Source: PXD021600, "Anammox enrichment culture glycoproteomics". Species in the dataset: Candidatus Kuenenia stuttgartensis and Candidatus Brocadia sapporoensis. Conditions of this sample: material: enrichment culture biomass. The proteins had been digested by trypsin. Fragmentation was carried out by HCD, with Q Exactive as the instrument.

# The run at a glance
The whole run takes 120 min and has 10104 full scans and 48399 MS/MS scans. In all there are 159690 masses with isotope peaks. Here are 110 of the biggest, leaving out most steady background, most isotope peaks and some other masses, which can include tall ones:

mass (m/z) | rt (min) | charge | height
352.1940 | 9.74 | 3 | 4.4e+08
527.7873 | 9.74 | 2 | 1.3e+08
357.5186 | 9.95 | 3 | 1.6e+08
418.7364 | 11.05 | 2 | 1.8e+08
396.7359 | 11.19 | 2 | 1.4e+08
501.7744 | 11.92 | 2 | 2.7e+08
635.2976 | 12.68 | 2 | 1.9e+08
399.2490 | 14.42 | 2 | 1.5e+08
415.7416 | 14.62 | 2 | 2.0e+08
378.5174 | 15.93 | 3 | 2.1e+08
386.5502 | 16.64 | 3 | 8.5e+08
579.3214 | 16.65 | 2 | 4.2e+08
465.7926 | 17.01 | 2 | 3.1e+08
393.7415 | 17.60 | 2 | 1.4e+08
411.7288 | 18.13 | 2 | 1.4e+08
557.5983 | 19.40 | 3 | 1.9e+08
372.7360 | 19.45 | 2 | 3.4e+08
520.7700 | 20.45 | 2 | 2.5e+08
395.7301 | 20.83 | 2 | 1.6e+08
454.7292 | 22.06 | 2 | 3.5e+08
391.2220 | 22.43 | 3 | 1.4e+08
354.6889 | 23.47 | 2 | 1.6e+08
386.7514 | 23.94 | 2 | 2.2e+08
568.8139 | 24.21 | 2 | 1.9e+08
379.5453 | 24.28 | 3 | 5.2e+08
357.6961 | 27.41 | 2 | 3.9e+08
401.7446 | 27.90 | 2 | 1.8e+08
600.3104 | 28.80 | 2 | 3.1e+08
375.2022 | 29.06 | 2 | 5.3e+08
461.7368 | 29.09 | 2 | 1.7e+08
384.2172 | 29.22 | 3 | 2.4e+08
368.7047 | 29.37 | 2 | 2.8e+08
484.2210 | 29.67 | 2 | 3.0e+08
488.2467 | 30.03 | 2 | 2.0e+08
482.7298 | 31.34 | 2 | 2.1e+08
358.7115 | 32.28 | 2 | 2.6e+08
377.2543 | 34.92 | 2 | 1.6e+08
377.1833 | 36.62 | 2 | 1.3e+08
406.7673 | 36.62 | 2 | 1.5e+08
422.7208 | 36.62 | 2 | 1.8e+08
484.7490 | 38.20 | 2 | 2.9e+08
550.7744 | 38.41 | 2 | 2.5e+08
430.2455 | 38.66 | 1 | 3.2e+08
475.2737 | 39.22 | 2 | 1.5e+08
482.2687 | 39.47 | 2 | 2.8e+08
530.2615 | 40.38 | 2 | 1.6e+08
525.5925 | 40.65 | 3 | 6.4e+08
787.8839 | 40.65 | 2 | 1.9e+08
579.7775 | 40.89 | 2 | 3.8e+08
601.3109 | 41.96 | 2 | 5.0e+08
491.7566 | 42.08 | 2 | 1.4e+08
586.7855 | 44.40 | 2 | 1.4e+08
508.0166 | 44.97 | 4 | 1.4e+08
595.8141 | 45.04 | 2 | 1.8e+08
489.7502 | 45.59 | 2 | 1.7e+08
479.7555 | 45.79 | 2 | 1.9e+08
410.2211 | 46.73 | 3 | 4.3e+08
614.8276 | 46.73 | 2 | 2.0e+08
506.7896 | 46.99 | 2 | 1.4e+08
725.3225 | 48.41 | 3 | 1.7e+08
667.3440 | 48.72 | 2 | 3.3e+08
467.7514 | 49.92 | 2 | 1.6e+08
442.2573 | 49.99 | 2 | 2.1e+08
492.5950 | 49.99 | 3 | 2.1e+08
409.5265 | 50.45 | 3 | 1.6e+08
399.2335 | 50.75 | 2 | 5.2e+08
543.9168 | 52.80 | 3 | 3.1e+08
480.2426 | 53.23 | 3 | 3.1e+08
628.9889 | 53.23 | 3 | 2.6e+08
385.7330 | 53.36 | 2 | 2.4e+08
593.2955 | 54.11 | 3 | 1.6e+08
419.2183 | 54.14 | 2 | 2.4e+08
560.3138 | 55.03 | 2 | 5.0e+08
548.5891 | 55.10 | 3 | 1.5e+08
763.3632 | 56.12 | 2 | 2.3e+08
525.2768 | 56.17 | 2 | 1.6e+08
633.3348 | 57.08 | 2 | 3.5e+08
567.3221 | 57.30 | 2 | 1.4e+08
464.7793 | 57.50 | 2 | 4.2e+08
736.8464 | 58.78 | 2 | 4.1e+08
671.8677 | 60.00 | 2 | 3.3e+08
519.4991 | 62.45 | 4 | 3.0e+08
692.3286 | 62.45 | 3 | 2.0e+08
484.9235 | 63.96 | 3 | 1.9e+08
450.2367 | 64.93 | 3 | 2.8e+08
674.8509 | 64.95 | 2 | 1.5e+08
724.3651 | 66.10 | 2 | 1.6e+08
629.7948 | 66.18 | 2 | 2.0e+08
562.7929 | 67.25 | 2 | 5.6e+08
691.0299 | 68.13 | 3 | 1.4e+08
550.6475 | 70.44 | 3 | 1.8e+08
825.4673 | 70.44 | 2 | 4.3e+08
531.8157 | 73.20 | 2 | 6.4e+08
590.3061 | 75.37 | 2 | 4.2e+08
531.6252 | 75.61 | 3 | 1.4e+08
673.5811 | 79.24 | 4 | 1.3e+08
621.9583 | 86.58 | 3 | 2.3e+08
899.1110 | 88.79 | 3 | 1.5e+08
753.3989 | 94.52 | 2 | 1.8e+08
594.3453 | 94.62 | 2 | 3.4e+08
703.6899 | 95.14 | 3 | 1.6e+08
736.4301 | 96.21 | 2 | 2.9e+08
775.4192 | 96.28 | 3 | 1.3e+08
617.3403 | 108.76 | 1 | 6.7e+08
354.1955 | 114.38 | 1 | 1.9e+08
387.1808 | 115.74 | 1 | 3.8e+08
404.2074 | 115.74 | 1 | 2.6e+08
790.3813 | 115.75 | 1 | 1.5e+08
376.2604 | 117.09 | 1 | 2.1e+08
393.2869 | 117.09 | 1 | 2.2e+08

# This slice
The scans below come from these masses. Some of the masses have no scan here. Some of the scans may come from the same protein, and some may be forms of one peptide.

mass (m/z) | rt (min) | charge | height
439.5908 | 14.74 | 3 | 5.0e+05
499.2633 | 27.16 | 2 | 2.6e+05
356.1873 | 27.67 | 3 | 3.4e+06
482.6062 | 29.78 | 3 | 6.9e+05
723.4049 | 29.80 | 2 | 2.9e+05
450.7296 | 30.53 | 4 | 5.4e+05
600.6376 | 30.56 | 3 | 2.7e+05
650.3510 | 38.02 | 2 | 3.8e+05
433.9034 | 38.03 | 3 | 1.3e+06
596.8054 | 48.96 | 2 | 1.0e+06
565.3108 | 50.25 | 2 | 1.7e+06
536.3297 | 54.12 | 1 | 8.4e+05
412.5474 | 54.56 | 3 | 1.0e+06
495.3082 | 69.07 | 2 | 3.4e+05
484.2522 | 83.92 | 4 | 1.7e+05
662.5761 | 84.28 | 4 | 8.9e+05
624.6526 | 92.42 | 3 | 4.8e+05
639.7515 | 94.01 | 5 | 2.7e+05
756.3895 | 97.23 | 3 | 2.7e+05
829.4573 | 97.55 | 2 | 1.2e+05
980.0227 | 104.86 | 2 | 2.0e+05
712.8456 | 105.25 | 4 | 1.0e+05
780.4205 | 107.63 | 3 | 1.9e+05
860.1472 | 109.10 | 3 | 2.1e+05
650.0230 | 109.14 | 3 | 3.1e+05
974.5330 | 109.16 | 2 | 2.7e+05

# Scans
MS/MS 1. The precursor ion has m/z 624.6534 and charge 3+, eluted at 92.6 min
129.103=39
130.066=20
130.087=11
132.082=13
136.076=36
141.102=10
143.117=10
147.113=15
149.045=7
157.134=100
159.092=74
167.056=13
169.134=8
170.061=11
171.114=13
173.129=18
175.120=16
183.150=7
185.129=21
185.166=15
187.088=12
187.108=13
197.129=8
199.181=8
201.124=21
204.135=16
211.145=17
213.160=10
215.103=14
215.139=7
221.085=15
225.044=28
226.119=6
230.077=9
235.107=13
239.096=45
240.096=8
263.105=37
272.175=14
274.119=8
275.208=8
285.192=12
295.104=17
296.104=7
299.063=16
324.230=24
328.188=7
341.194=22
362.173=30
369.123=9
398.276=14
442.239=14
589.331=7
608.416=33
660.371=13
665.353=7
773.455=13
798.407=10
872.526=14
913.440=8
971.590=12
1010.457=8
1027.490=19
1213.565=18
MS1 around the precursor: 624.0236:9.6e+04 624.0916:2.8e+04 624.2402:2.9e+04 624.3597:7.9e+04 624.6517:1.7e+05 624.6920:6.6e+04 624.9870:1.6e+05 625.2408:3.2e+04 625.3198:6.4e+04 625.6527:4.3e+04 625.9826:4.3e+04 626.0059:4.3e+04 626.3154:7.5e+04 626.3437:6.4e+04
Putative peptide: AIFDVLWNDENLTHGK
Probability: 99%
Protein: Uncharacterized protein (KSMBR1_1456, Q1PZD7, Kuenenia stuttgartiensis)
Fragment assignments:
157.134 a2+
159.092 imm W
129.103 y1-H2O+
362.173 FDV internal
341.194 y3+
185.129 b2+
1027.490 y9+
1213.565 y10+
204.135 y2+
147.113 y1+
442.239 y4+
187.108 y2-NH3+
130.087 y1-NH3+
798.407 y7+
913.440 y8+
1010.457 y9-NH3+
328.188 DVL internal
Likely also present: IGWTVNDIVVLAAQDKK, 3+, precursor 624.02. Ions: b2+ 171.114, y2+ 275.208, y5+ 589.331, y6+ 660.371, y7+ 773.455, y8+ 872.526, y9+ 971.590

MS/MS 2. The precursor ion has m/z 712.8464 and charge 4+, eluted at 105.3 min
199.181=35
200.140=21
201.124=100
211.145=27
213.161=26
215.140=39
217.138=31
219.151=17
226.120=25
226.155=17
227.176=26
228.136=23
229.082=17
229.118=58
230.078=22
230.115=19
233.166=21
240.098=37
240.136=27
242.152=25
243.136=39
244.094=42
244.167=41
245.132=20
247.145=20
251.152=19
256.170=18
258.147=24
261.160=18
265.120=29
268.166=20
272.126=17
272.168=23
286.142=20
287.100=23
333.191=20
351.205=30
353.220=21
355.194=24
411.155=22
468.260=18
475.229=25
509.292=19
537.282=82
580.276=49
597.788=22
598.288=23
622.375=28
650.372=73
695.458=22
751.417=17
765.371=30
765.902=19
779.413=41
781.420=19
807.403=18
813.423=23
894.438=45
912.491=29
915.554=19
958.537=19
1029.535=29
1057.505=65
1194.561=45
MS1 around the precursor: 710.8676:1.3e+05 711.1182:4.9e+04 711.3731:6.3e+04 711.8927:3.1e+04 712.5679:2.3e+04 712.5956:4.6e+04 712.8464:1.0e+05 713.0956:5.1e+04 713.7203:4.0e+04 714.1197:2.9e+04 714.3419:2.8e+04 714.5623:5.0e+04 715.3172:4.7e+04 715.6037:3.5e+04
Putative peptide: not identified

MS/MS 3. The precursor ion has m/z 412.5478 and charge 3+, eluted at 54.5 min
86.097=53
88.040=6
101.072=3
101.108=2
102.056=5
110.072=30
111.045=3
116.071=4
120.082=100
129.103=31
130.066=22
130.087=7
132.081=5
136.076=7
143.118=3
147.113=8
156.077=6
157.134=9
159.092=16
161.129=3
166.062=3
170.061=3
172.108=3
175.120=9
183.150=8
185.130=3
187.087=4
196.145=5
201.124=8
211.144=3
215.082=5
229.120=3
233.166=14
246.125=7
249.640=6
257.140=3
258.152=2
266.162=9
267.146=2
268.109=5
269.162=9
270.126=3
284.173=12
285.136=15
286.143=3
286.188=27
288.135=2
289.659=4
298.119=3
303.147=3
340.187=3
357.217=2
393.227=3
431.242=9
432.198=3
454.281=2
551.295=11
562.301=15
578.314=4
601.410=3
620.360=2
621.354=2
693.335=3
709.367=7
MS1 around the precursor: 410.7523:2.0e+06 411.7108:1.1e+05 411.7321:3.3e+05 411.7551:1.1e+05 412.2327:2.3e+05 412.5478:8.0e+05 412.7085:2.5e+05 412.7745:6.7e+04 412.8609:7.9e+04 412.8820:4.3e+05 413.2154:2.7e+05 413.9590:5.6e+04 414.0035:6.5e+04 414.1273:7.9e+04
Putative peptide: KVEWDFFHK
Probability: 99%
Protein: Uncharacterized protein (KSMBR1_1456, Q1PZD7, Kuenenia stuttgartiensis)
Fragment assignments:
120.082 imm F
129.103 y1-H2O+
110.072 imm H
159.092 imm W
284.173 y2+
431.242 y3+
266.162 y2-H2O+
147.113 y1+
130.087 y1-NH3+
88.040 imm D
102.056 imm E
578.314 y4+
289.659 y4++
340.187 b3-NH3+
211.144 b2-NH3+
693.335 y5+
357.217 b3+
101.108 a1+
267.146 y2-NH3+

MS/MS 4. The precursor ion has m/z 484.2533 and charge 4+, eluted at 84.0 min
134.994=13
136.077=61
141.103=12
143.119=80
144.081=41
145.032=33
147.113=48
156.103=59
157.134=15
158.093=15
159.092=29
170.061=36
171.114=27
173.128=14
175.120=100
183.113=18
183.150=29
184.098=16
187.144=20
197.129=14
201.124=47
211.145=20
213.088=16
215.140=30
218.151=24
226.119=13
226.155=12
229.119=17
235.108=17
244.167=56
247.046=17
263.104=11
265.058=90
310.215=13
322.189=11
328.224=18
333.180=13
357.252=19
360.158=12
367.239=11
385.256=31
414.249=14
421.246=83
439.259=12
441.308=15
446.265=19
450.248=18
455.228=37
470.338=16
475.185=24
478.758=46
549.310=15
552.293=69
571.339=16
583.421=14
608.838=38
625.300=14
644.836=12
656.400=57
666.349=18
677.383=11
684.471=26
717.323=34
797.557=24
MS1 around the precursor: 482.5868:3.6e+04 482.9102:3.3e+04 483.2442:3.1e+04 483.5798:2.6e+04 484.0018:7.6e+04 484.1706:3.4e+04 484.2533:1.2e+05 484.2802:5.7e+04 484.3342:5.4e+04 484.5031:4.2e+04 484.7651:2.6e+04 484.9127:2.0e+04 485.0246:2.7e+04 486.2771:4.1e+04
Putative peptide: KNPDFDLFDNRWPIR at M+1
Probability: 99%
Protein: Glucose-1-phosphate adenylyltransferase (glgC_2, A0A2C9CJG7, Kuenenia stuttgartiensis)
Fragment assignments:
175.120 y1+
421.246 y6++
552.293 y8++
478.758 y7++
608.838 y9++
455.228 b4+
717.323 b6+
385.256 y3+
159.092 imm W
475.185 PDFD internal
666.349 y10++
571.339 y4+
158.093 y1-NH3+
226.119 b2-NH3+
360.158 PDF internal
322.189 b3-H2O+

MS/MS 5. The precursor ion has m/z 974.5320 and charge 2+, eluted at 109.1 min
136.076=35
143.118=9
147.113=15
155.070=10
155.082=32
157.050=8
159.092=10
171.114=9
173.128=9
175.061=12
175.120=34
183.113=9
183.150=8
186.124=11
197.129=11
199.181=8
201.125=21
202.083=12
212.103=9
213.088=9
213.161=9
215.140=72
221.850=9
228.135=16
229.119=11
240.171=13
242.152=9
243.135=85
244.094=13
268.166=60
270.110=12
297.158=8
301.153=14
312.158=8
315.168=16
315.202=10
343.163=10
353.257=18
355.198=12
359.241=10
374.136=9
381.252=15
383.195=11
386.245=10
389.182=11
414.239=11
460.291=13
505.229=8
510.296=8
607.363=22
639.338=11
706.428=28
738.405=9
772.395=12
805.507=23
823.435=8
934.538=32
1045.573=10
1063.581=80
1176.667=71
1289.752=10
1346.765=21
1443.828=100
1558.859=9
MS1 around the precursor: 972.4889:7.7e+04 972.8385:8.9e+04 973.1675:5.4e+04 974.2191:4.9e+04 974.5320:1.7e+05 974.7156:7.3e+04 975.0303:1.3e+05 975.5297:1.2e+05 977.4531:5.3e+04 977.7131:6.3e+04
Putative peptide: LEFDPGLIEEVVFTAIR
Probability: 99%
Protein: Uncharacterized protein (KSMBR1_1456, Q1PZD7, Kuenenia stuttgartiensis)
Fragment assignments:
1443.828 y13+
243.135 b2+
1063.581 y9+
215.140 a2+
1176.667 y10+
268.166 PGL internal
175.120 y1+
155.082 PG internal
934.538 y8+
706.428 y6+
805.507 y7+
607.363 y5+
1346.765 y12+
201.125 EV-CO internal
381.252 PGLI internal
460.291 y4+
772.395 b7+
270.110 DPG internal
639.338 PGLIEE internal
229.119 EV internal
383.195 DPGL internal
1289.752 y11+
359.241 y3+
1045.573 y9-H2O+
213.088 DP internal
143.118 GL-CO internal
1558.859 y14+
171.114 GL internal
510.296 PGLIE internal
505.229 b4+

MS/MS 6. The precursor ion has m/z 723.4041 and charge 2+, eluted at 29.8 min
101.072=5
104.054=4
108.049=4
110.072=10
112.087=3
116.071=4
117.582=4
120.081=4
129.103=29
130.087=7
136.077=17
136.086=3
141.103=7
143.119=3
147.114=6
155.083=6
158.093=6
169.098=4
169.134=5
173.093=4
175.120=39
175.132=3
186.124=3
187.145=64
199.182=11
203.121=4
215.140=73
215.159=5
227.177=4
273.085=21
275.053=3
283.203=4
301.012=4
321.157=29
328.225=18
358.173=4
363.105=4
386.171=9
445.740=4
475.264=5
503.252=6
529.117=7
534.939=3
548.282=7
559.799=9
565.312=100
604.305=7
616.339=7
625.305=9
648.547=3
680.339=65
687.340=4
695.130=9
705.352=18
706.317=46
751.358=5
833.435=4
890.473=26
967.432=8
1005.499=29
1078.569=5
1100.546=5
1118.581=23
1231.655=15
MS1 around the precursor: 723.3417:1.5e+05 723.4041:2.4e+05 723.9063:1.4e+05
Putative peptide: TIIIDGKTEQATR
Probability: 99%
Protein: Uncharacterized protein (KsCSTR_46530, A0A2C9CGT0, Kuenenia stuttgartiensis)
Fragment assignments:
215.140 b2+
187.145 a2+
175.120 y1+
1005.499 y9+
890.473 y8+
1118.581 y10+
705.352 y6+
328.225 b3+
1231.655 y11+
199.182 II-CO internal
559.799 y10++
616.339 y11++
604.305 y5+
503.252 y9++
155.083 AT-H2O internal
158.093 y1-NH3+
101.072 imm Q
475.264 y4+
445.740 y8++
173.093 AT internal
227.177 II internal
687.340 y6-H2O+
186.124 GK internal
112.087 imm R-NH3

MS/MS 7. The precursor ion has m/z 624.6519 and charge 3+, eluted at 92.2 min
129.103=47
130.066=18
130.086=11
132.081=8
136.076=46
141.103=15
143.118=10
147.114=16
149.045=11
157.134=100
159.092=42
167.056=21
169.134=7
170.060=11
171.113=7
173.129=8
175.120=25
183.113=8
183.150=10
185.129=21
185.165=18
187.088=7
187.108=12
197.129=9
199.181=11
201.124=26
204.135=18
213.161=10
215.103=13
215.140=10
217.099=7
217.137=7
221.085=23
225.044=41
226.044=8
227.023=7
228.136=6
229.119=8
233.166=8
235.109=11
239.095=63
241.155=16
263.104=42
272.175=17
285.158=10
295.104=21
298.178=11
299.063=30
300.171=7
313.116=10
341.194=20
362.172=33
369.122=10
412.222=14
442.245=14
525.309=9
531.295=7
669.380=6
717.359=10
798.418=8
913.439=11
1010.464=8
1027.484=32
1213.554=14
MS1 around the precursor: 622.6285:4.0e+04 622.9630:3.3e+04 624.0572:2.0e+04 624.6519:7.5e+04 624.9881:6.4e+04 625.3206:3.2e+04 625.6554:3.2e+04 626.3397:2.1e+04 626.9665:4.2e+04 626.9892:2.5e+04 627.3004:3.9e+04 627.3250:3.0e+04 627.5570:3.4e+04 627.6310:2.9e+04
The same precursor as scan 1 and at about the same time. The peaks in common include that scan's y1+, y2+, y3+, y4+, y7+, y8+, y9+ and y10+.
Putative peptide: AIFDVLWNDENLTHGK
Probability: 99%
Protein: Uncharacterized protein (KSMBR1_1456, Q1PZD7, Kuenenia stuttgartiensis)
Fragment assignments:
157.134 a2+
129.103 y1-H2O+
159.092 imm W
362.172 FDV internal
1027.484 y9+
185.129 b2+
341.194 y3+
204.135 y2+
147.114 y1+
442.245 y4+
1213.554 y10+
187.108 y2-NH3+
130.086 y1-NH3+
913.439 y8+
798.418 y7+
1010.464 y9-NH3+
669.380 y6+

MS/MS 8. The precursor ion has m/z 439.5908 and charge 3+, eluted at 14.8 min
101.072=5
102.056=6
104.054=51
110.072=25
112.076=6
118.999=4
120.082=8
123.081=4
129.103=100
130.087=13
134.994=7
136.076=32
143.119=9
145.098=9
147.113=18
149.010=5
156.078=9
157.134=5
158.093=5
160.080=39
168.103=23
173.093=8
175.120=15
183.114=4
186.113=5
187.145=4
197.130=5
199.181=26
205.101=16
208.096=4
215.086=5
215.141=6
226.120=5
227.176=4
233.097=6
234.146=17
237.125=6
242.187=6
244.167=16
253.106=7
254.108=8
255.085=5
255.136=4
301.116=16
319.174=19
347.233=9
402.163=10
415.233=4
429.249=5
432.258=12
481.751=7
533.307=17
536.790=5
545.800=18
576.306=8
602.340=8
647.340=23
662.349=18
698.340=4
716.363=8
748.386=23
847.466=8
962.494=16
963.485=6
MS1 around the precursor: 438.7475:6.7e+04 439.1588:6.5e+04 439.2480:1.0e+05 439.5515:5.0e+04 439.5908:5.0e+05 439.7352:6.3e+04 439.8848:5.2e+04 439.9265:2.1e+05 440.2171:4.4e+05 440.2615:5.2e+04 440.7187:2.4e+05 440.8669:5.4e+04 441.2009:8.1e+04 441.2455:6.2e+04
Putative peptide: ILKDGKETIGSR
Probability: 99%
Protein: Uncharacterized protein (KSMBR1_1456, Q1PZD7, Kuenenia stuttgartiensis)
Fragment assignments:
199.181 a2+
319.174 y3+
545.800 y10++
662.349 y6+
533.307 y5+
962.494 y9+
175.120 y1+
432.258 y4+
847.466 y8+
602.340 y11++
481.751 y9++
102.056 imm E
536.790 y10-H2O++
158.093 y1-NH3+
429.249 KDGK internal
415.233 y4-NH3+
227.176 b2+

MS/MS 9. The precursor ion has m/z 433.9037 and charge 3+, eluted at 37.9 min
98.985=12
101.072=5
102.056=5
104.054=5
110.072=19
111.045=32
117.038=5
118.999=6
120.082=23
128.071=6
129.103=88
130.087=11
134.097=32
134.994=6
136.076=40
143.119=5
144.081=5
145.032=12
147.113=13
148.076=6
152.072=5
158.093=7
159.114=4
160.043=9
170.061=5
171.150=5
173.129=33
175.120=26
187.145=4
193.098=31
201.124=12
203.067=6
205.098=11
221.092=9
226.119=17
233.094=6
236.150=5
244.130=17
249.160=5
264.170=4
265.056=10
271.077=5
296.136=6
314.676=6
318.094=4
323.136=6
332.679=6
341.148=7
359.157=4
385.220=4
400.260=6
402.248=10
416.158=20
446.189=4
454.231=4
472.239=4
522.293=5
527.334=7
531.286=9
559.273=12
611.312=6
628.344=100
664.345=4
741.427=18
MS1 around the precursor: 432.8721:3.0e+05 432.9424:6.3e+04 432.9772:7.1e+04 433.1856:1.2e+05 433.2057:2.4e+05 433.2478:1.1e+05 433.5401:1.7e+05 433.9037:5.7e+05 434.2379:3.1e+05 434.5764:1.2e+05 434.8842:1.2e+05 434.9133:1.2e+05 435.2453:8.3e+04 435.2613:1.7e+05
Putative peptide: LSDDKIPENLR
Probability: 99%
Protein: Uncharacterized protein (KSMBR1_1456, Q1PZD7, Kuenenia stuttgartiensis)
Fragment assignments:
628.344 y5+
173.129 a2+
175.120 y1+
741.427 y6+
559.273 b5+
201.124 b2+
402.248 y3+
531.286 y4+
341.148 PEN internal
158.093 y1-NH3+
323.136 PEN-H2O internal
611.312 y5-NH3+
314.676 y5++
102.056 imm E
359.157 DDK internal
446.189 SDDK internal
472.239 DDKI internal
454.231 IPEN internal
385.220 y3-NH3+
318.094 SDD internal

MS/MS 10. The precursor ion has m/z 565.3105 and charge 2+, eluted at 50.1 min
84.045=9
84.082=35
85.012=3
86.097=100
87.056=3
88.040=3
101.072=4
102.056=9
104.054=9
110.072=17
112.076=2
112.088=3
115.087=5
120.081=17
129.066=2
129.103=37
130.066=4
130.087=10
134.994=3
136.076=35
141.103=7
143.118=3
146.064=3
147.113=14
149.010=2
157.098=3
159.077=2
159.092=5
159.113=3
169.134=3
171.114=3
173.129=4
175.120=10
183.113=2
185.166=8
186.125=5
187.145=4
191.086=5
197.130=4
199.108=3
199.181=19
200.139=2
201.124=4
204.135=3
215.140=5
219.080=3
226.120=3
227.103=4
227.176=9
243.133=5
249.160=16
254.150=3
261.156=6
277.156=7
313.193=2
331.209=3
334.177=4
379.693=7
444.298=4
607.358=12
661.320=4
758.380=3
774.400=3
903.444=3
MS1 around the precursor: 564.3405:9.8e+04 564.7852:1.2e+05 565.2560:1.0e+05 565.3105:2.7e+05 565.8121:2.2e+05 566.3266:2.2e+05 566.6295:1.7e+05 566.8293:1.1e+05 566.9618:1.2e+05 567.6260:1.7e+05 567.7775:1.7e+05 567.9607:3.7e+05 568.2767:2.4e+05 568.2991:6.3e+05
Putative peptide: ILELADDVNK
Probability: 99%
Protein: Uncharacterized protein (KSMBR1_1456, Q1PZD7, Kuenenia stuttgartiensis)
Fragment assignments:
86.097 imm L/I
129.103 y1-H2O+
84.082 imm K-NH3
199.181 a2+
147.113 y1+
130.087 y1-NH3+
84.045 imm E-H2O
227.176 b2+
102.056 imm E
261.156 y2+
661.320 y6+
88.040 imm D
87.056 imm N
774.400 y7+
903.444 y8+

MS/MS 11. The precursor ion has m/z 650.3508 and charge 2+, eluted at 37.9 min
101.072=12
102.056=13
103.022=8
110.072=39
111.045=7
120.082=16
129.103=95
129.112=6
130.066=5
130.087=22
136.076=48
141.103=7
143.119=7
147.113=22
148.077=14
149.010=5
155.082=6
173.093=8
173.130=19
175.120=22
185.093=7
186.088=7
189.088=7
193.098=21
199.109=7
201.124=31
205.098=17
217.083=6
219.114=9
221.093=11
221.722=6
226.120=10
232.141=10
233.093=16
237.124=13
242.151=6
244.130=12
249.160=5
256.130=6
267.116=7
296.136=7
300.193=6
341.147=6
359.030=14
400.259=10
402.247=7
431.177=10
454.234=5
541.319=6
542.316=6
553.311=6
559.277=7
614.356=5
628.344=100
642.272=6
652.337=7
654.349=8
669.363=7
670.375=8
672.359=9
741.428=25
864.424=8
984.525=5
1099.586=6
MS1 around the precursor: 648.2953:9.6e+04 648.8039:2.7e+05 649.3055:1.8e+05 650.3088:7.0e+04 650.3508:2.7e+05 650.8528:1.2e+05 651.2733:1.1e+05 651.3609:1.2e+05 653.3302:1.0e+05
The same neutral mass as scan 9, in a different charge state and at about the same time. The peaks in common include that scan's b2+, b5+, y1+, y3+, y5+ and y6+.
Putative peptide: LSDDKIPENLR
Probability: 99%
Protein: Uncharacterized protein (KSMBR1_1456, Q1PZD7, Kuenenia stuttgartiensis)
Fragment assignments:
628.344 y5+
201.124 b2+
741.428 y6+
175.120 y1+
173.130 a2+
102.056 imm E
431.177 b4+
672.359 b6+
654.349 b6-H2O+
559.277 b5+
402.247 y3+
341.147 PEN internal
1099.586 y9+
454.234 IPEN internal

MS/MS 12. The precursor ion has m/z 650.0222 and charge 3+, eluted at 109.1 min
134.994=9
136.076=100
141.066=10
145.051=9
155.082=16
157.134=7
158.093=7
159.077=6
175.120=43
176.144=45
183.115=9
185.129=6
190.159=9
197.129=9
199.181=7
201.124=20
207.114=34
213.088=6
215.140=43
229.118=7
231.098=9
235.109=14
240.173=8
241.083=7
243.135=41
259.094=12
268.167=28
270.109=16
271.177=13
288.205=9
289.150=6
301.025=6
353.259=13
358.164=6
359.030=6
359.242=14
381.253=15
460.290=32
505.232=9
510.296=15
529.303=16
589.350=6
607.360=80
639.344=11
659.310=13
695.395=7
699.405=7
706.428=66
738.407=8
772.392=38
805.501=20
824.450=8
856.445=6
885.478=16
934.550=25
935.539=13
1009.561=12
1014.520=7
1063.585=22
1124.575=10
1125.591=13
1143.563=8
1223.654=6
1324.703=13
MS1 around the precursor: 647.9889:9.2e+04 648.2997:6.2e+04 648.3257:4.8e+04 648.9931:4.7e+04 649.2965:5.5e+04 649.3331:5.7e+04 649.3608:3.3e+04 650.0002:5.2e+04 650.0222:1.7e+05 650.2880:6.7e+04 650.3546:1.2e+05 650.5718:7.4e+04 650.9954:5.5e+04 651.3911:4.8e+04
The same neutral mass as scan 5, in a different charge state and at about the same time. Recurring here: that scan's y1+, y3+, y4+, y5+, y6+, y7+, y8+ and y9+.
Putative peptide: LEFDPGLIEEVVFTAIR
Probability: 99%
Protein: Uncharacterized protein (KSMBR1_1456, Q1PZD7, Kuenenia stuttgartiensis)
Fragment assignments:
607.360 y5+
706.428 y6+
175.120 y1+
215.140 a2+
243.135 b2+
772.392 b7+
460.290 y4+
268.167 PGL internal
934.550 y8+
1063.585 y9+
805.501 y7+
201.124 EV-CO internal
270.109 DPG internal
885.478 b8+
155.082 PG internal
510.296 PGLIE internal
381.253 PGLI internal
359.242 y3+
659.310 b6+
271.177 y2-NH3+
259.094 EE internal
505.232 b4+
288.205 y2+
231.098 EE-CO internal
1143.563 b10+
241.083 EE-H2O internal
158.093 y1-NH3+
1014.520 b9+
157.134 AI-CO internal
229.118 EV internal
213.088 DP internal
358.164 EEV internal
185.129 AI internal
589.350 y5-H2O+

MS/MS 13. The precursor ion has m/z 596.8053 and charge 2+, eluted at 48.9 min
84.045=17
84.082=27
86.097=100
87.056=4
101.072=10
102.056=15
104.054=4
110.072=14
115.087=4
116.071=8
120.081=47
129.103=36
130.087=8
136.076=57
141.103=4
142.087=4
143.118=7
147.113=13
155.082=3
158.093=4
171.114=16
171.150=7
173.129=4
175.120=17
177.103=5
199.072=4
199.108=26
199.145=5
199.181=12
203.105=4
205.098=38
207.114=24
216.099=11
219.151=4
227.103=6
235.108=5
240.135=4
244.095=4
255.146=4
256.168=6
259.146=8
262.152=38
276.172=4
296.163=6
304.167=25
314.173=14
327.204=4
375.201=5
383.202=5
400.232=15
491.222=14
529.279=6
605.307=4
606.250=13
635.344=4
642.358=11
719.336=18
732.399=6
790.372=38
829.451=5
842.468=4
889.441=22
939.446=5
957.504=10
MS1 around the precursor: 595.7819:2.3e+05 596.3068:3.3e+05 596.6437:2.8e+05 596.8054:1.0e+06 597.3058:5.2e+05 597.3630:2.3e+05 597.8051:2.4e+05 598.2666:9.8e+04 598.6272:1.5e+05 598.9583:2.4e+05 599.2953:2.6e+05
Putative peptide: FGVVAIDNDSR
Probability: 99%
Protein: Glucose-1-phosphate adenylyltransferase (glgC_2, A0A2C9CJG7, Kuenenia stuttgartiensis)
Fragment assignments:
86.097 imm L/I
120.081 imm F
790.372 y7+
205.098 b2+
262.152 y2+
304.167 b3+
889.441 y8+
719.336 y6+
175.120 y1+
171.114 VA internal
491.222 y4+
606.250 y5+
171.150 VV-CO internal
143.118 VA-CO internal
256.168 GVV internal
199.145 VV internal
177.103 a2+
87.056 imm N
158.093 y1-NH3+
276.172 a3+
327.204 GVVA internal

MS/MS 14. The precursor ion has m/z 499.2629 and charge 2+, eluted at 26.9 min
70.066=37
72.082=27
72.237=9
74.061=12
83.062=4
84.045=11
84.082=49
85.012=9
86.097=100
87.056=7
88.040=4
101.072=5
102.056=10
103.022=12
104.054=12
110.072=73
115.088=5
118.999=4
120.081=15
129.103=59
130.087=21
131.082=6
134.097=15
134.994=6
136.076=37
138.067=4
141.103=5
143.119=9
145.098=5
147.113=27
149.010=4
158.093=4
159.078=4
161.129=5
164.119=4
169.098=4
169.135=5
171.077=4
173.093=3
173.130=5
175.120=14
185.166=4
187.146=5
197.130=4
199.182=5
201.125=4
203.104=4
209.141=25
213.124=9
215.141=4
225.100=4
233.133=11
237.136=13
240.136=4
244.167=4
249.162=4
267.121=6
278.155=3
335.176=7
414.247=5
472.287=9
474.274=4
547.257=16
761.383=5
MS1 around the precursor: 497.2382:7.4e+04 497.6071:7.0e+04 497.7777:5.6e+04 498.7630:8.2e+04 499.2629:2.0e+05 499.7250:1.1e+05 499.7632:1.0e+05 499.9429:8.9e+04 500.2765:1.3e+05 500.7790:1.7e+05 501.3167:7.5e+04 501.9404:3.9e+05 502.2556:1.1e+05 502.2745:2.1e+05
Putative peptide: HVTIPDGMK
Probability: 98%
Protein: Glucose-1-phosphate adenylyltransferase (glgC_2, A0A2C9CJG7, Kuenenia stuttgartiensis)
Fragment assignments:
86.097 imm L/I
110.072 imm H
129.103 y1-H2O+
84.082 imm K-NH3
70.066 imm P
72.082 imm V
147.113 y1+
209.141 a2+
130.087 y1-NH3+
547.257 y5+
237.136 b2+
74.061 imm T
104.054 imm M
335.176 y3+
173.130 VT-CO internal
187.146 TI-CO internal
761.383 y7+
88.040 imm D
215.141 TI internal
197.130 TI-H2O internal
201.125 VT internal
278.155 y2+

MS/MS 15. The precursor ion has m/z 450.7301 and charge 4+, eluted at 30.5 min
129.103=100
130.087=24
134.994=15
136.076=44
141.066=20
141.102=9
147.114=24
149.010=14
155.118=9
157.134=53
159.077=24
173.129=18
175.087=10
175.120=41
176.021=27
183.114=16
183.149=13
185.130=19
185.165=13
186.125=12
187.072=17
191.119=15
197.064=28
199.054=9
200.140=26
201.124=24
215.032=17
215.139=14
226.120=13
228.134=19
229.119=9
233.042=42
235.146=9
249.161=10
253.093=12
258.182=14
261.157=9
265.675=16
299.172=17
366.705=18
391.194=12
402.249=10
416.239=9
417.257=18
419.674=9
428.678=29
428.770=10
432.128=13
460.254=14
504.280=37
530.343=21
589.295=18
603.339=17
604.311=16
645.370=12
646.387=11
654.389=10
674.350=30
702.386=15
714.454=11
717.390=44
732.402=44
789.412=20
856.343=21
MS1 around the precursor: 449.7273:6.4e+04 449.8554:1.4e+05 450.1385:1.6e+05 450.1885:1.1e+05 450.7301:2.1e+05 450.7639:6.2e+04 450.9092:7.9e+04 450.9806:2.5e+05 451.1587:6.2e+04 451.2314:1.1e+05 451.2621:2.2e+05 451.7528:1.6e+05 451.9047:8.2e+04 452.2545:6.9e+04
Putative peptide: SKHDEGSDLVSDLNRK
Probability: 90%
Protein: Uncharacterized protein (KSMBR1_1456, Q1PZD7, Kuenenia stuttgartiensis)
Fragment assignments:
129.103 y1-H2O+
732.402 y6+
428.678 b8++
130.087 y1-NH3+
147.114 y1+
856.343 b8+
530.343 y4+
417.257 y3+
366.705 y6++
265.675 y4++
645.370 y5+
416.239 y7++
419.674 b8-H2O++

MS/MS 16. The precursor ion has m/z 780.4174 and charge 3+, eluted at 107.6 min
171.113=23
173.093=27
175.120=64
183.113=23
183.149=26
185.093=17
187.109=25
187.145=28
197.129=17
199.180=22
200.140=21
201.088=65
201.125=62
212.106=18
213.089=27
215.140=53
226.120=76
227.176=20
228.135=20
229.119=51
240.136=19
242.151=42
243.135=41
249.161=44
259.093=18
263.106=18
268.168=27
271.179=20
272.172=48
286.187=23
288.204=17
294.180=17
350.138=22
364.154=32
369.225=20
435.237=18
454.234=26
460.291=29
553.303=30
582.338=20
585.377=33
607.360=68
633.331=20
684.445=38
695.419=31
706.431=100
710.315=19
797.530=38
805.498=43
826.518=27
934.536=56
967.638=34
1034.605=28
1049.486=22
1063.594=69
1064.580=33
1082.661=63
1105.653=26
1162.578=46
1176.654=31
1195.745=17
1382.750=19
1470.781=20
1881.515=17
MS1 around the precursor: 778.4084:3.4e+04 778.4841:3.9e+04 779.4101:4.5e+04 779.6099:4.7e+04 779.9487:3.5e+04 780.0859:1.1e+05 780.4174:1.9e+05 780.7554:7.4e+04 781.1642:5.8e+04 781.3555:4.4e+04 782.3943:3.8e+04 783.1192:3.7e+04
Putative peptide: MMKLEFDPGLIEEVVFTAIR at M+1
Probability: 99%
Protein: Uncharacterized protein (KSMBR1_1456, Q1PZD7, Kuenenia stuttgartiensis)
Fragment assignments:
706.431 y6+
1063.594 y9+
607.360 y5+
175.120 y1+
934.536 y8+
1162.578 b10+
805.498 y7+
460.291 y4+
268.168 PGL internal
1049.486 b9+
271.179 y2-NH3+
288.204 y2+

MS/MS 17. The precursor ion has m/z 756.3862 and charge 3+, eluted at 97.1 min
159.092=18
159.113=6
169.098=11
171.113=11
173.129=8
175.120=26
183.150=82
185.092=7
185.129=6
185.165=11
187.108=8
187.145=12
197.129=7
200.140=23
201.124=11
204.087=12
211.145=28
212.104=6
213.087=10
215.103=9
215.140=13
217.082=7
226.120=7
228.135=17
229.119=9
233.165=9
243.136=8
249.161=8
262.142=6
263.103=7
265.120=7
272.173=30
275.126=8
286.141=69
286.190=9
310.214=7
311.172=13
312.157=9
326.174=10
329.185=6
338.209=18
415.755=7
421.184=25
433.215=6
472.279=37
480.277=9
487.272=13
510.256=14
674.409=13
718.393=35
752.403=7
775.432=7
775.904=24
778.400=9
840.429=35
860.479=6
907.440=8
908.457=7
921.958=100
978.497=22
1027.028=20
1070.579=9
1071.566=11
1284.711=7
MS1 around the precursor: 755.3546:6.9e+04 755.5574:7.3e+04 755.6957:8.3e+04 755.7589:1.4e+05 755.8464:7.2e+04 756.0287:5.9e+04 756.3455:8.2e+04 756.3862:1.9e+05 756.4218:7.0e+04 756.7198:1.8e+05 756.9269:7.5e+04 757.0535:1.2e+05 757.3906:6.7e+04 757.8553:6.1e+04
Putative peptide: VDPIYEDFSLEER[Methyl]PIQFR
Probability: 50%
Other possibilities: something else (confidence 50%)
Protein: Uncharacterized protein (KSMBR1_1456, Q1PZD7, Kuenenia stuttgartiensis), if the peptide is right
Fragment assignments:
921.958 y14++
718.393 y11++
840.429 y13++
175.120 y1+
775.904 y12++
978.497 y15++
1027.028 y16++
1071.566 y8-NH3+
326.174 DPI internal
312.157 b3+
480.277 y7++
1070.579 y8-H2O+
215.103 b2+
187.108 a2+
415.755 y6++

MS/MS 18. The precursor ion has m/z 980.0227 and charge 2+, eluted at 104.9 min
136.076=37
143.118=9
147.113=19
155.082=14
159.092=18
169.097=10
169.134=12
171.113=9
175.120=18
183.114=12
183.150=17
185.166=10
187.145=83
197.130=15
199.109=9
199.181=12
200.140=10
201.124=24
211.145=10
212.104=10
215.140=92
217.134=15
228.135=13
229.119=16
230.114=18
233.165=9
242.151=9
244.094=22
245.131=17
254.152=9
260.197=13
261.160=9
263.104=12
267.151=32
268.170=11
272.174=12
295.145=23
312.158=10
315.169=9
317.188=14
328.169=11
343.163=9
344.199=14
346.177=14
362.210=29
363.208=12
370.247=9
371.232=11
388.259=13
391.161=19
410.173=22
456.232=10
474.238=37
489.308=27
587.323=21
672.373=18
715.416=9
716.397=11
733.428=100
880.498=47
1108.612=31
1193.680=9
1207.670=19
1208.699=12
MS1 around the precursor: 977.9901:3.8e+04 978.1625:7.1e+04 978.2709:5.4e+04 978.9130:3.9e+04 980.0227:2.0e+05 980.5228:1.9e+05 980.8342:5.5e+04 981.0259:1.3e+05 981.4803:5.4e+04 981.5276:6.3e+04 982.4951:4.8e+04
Putative peptide: TLFFDQVEVFPFTQIK
Probability: 99%
Protein: Uncharacterized protein (KsCSTR_46530, A0A2C9CGT0, Kuenenia stuttgartiensis)
Fragment assignments:
733.428 y6+
215.140 b2+
187.145 a2+
880.498 y7+
474.238 PFTQ internal
267.151 FF-CO internal
1108.612 y9+
362.210 b3+
489.308 y4+
201.124 VE-CO internal
295.145 FF internal
244.094 DQ internal
410.173 FFD internal
587.323 PFTQI internal
147.113 y1+
391.161 FDQ internal
1207.670 y10+
230.114 TQ internal
245.131 FP internal
229.119 VE internal
197.130 b2-H2O+
217.134 FP-CO internal
344.199 b3-H2O+
346.177 PFT internal
228.135 QV internal
260.197 y2+
388.259 y3+
263.104 FD internal
716.397 y6-NH3+
328.169 PFT-H2O internal
371.232 y3-NH3+
212.104 TQ-H2O internal
200.140 QV-CO internal
242.151 QI internal
343.163 DQV internal
233.165 LF-CO internal
370.247 y3-H2O+
261.160 LF internal
715.416 y6-H2O+

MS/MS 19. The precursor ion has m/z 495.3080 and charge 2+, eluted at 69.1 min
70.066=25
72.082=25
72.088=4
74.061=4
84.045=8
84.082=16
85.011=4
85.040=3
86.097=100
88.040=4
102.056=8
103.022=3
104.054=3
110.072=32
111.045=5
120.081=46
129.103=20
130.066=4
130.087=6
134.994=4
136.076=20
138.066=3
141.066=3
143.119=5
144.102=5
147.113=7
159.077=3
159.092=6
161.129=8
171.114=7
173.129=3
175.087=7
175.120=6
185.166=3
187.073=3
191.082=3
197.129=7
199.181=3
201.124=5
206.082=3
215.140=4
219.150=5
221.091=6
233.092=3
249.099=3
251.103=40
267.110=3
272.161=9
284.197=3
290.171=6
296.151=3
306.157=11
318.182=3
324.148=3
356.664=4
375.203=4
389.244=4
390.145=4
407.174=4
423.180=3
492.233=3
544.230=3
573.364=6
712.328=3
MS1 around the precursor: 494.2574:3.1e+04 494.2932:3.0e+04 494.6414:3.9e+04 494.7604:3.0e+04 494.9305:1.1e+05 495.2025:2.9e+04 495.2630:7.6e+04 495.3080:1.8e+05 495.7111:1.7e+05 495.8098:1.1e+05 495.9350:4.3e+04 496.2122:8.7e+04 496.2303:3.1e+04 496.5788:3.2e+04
Putative peptide: LGFVALVE[Methyl]K
Probability: 75%
Other possibilities: something else (confidence 25%)
Protein: Uncharacterized protein (KSMBR1_1456, Q1PZD7, Kuenenia stuttgartiensis), if the peptide is right
Fragment assignments:
86.097 imm L/I
120.081 imm F
72.082 imm V
129.103 y1-H2O+
84.082 imm K-NH3
272.161 y2-H2O+
147.113 y1+
171.114 b2+
290.171 y2+
573.364 y5+
130.087 y1-NH3+
143.119 a2+
389.244 y3+
375.203 GFVA internal
318.182 b3+
284.197 VAL internal

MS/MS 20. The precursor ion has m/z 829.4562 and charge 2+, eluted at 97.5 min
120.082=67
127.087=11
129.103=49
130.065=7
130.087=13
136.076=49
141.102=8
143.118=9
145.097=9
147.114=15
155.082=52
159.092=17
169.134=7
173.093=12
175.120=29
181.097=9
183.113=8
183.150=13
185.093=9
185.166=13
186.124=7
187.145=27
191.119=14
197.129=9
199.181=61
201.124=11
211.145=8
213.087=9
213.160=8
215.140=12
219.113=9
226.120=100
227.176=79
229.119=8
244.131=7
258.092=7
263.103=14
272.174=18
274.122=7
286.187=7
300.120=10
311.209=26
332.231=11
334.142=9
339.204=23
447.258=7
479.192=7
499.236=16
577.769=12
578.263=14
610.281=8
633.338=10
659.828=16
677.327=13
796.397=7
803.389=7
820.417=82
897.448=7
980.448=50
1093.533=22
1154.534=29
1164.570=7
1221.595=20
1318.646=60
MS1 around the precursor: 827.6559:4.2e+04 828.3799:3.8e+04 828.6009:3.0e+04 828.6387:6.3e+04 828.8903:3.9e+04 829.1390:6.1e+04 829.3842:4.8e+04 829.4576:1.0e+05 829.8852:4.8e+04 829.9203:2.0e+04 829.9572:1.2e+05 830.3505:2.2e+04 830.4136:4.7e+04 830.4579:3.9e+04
Putative peptide: ILLPGALC[Carbamidomethyl]PLC[Carbamidomethyl]QFR
Probability: 99%
Protein: Uncharacterized protein (KSMBR1_1456, Q1PZD7, Kuenenia stuttgartiensis)
Fragment assignments:
226.120 PGA internal
820.417 y6+
227.176 b2+
120.082 imm F
199.181 a2+
1318.646 y11+
980.448 y7+
175.120 y1+
339.204 LPGA internal
1093.533 y8+
1221.595 y10+
659.828 y11++
499.236 PLC[Carbamidomethyl]Q internal
610.281 y4+
1164.570 y9+
803.389 y6-NH3+

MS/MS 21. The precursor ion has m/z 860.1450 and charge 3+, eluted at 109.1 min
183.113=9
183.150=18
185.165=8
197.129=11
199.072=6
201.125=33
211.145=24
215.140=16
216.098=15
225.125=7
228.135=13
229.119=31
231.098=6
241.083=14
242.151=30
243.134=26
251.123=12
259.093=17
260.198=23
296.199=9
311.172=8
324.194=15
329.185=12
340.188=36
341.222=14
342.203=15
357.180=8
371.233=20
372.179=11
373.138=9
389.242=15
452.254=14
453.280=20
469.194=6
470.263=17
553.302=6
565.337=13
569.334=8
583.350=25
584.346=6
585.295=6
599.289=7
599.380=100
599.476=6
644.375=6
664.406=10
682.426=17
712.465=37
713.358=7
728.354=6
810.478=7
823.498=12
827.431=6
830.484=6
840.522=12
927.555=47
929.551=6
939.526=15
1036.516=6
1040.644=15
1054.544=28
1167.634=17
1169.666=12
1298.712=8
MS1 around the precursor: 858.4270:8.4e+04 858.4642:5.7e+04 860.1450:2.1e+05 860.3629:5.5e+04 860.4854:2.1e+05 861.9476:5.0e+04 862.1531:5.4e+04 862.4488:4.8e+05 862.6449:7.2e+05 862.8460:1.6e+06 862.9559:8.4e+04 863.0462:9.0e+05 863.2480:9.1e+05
Putative peptide: EVIQLVQEDLLEELSQLPIELK
Probability: 90%
Protein: N-acetyltransferase domain-containing protein (kuste2765, Q1Q0J2, Kuenenia stuttgartiensis)
Fragment assignments:
599.380 y5+
927.555 y8+
712.465 y6+
340.188 PIE internal
201.125 a2+
229.119 b2+
242.151 IQ internal
1054.544 b9+
243.134 LE internal
583.350 b5+
211.145 LP internal
260.198 y2+
371.233 y3-H2O+
183.150 LP-CO internal
259.093 EE internal
1167.634 b10+
682.426 b6+
470.263 b4+
215.140 LE-CO internal
216.098 SQ internal
324.194 b3-H2O+
342.203 b3+
1040.644 y9+
939.526 b8+
389.242 y3+
341.222 VIQ internal
241.083 EE-H2O internal
452.254 b4-H2O+
565.337 b5-H2O+
228.135 VQ internal
329.185 LSQ internal
823.498 y7-NH3+
840.522 y7+
372.179 LEE internal
664.406 b6-H2O+
373.138 QED internal
1298.712 y11+
357.180 VQE internal
311.172 LSQ-H2O internal
810.478 b7+
225.125 LE-H2O internal
231.098 EE-CO internal

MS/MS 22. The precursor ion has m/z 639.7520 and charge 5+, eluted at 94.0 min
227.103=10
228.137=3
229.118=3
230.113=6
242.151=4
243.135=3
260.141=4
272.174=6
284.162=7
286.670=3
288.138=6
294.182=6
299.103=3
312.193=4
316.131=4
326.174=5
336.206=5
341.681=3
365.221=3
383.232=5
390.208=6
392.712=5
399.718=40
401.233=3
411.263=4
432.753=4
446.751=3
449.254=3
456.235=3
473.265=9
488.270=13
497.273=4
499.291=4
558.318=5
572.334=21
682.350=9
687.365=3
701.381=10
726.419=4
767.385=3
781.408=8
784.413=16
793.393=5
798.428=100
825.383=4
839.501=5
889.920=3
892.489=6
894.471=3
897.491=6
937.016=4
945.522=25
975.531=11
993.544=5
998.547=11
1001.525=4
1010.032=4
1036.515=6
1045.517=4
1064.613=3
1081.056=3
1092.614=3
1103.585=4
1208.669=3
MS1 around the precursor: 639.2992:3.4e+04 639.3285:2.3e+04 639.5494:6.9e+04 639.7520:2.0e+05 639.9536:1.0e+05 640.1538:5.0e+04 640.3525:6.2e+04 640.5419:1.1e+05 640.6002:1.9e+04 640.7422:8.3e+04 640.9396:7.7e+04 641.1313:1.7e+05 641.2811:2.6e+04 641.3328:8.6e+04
Putative peptide: RMTEQHLINALGGESQVPINLLFISWQV at M+1
Probability: 25%
Other possibilities: something else (confidence 75%)
Fragment assignments:
892.489 y7+
229.118 y2-NH3+
767.385 b14-NH3++

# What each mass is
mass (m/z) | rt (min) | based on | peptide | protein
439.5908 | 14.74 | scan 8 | ILKDGKETIGSR | Uncharacterized protein (Q1PZD7)
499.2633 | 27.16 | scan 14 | HVTIPDGMK | Glucose-1-phosphate adenylyltransferase (A0A2C9CJG7)
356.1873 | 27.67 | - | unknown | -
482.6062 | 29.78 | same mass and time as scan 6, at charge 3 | TIIIDGKTEQATR | Uncharacterized protein (A0A2C9CGT0)
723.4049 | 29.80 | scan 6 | TIIIDGKTEQATR | Uncharacterized protein (A0A2C9CGT0)
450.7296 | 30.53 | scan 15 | SKHDEGSDLVSDLNRK | Uncharacterized protein (Q1PZD7)
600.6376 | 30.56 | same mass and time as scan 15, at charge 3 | SKHDEGSDLVSDLNRK | Uncharacterized protein (Q1PZD7)
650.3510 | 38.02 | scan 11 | LSDDKIPENLR | Uncharacterized protein (Q1PZD7)
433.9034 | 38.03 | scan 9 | LSDDKIPENLR | Uncharacterized protein (Q1PZD7)
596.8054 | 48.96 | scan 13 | FGVVAIDNDSR | Glucose-1-phosphate adenylyltransferase (A0A2C9CJG7)
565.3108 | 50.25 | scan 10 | ILELADDVNK | Uncharacterized protein (Q1PZD7)
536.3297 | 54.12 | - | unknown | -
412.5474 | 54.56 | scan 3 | KVEWDFFHK | Uncharacterized protein (Q1PZD7)
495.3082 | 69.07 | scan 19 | LGFVALVE[Methyl]K (uncertain) | Uncharacterized protein (Q1PZD7), if the peptide is right
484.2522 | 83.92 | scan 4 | KNPDFDLFDNRWPIR at M+1 | Glucose-1-phosphate adenylyltransferase (A0A2C9CJG7)
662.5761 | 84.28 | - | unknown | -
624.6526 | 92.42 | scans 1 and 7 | AIFDVLWNDENLTHGK | Uncharacterized protein (Q1PZD7)
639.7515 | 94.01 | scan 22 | RMTEQHLINALGGESQVPINLLFISWQV at M+1 (only a guess) | -
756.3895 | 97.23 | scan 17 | VDPIYEDFSLEER[Methyl]PIQFR (uncertain) | Uncharacterized protein (Q1PZD7), if the peptide is right
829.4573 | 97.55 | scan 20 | ILLPGALC[Carbamidomethyl]PLC[Carbamidomethyl]QFR | Uncharacterized protein (Q1PZD7)
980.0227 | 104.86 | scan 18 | TLFFDQVEVFPFTQIK | Uncharacterized protein (A0A2C9CGT0)
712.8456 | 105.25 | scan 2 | unknown | -
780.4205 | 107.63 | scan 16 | MMKLEFDPGLIEEVVFTAIR at M+1 | Uncharacterized protein (Q1PZD7)
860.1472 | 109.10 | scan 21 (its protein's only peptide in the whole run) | EVIQLVQEDLLEELSQLPIELK | N-acetyltransferase domain-containing protein (Q1Q0J2) (rests on one peptide)
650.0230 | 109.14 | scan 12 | LEFDPGLIEEVVFTAIR | Uncharacterized protein (Q1PZD7)
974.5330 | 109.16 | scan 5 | LEFDPGLIEEVVFTAIR | Uncharacterized protein (Q1PZD7)

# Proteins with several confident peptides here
- Scans 1, 3, 5, 7, 8, 9, 10, 11, 12, 15, 16 and 20: 9 peptides of Uncharacterized protein (KSMBR1_1456, Q1PZD7, Kuenenia stuttgartiensis). These scans cover residues 1-20, 56-64, 95-110, 183-194, 215-240, 244-254 and 259-272 of its 322 residues. Scans 17 and 19 may belong here too.
- Scans 4, 13 and 14: 3 peptides of Glucose-1-phosphate adenylyltransferase (glgC_2, A0A2C9CJG7, Kuenenia stuttgartiensis). These scans cover residues 170-180, 280-294 and 373-381 of its 410 residues.
- Scans 6 and 18: 2 peptides of Uncharacterized protein (KsCSTR_46530, A0A2C9CGT0, Kuenenia stuttgartiensis). These scans cover residues 39-51 and 56-71 of its 139 residues.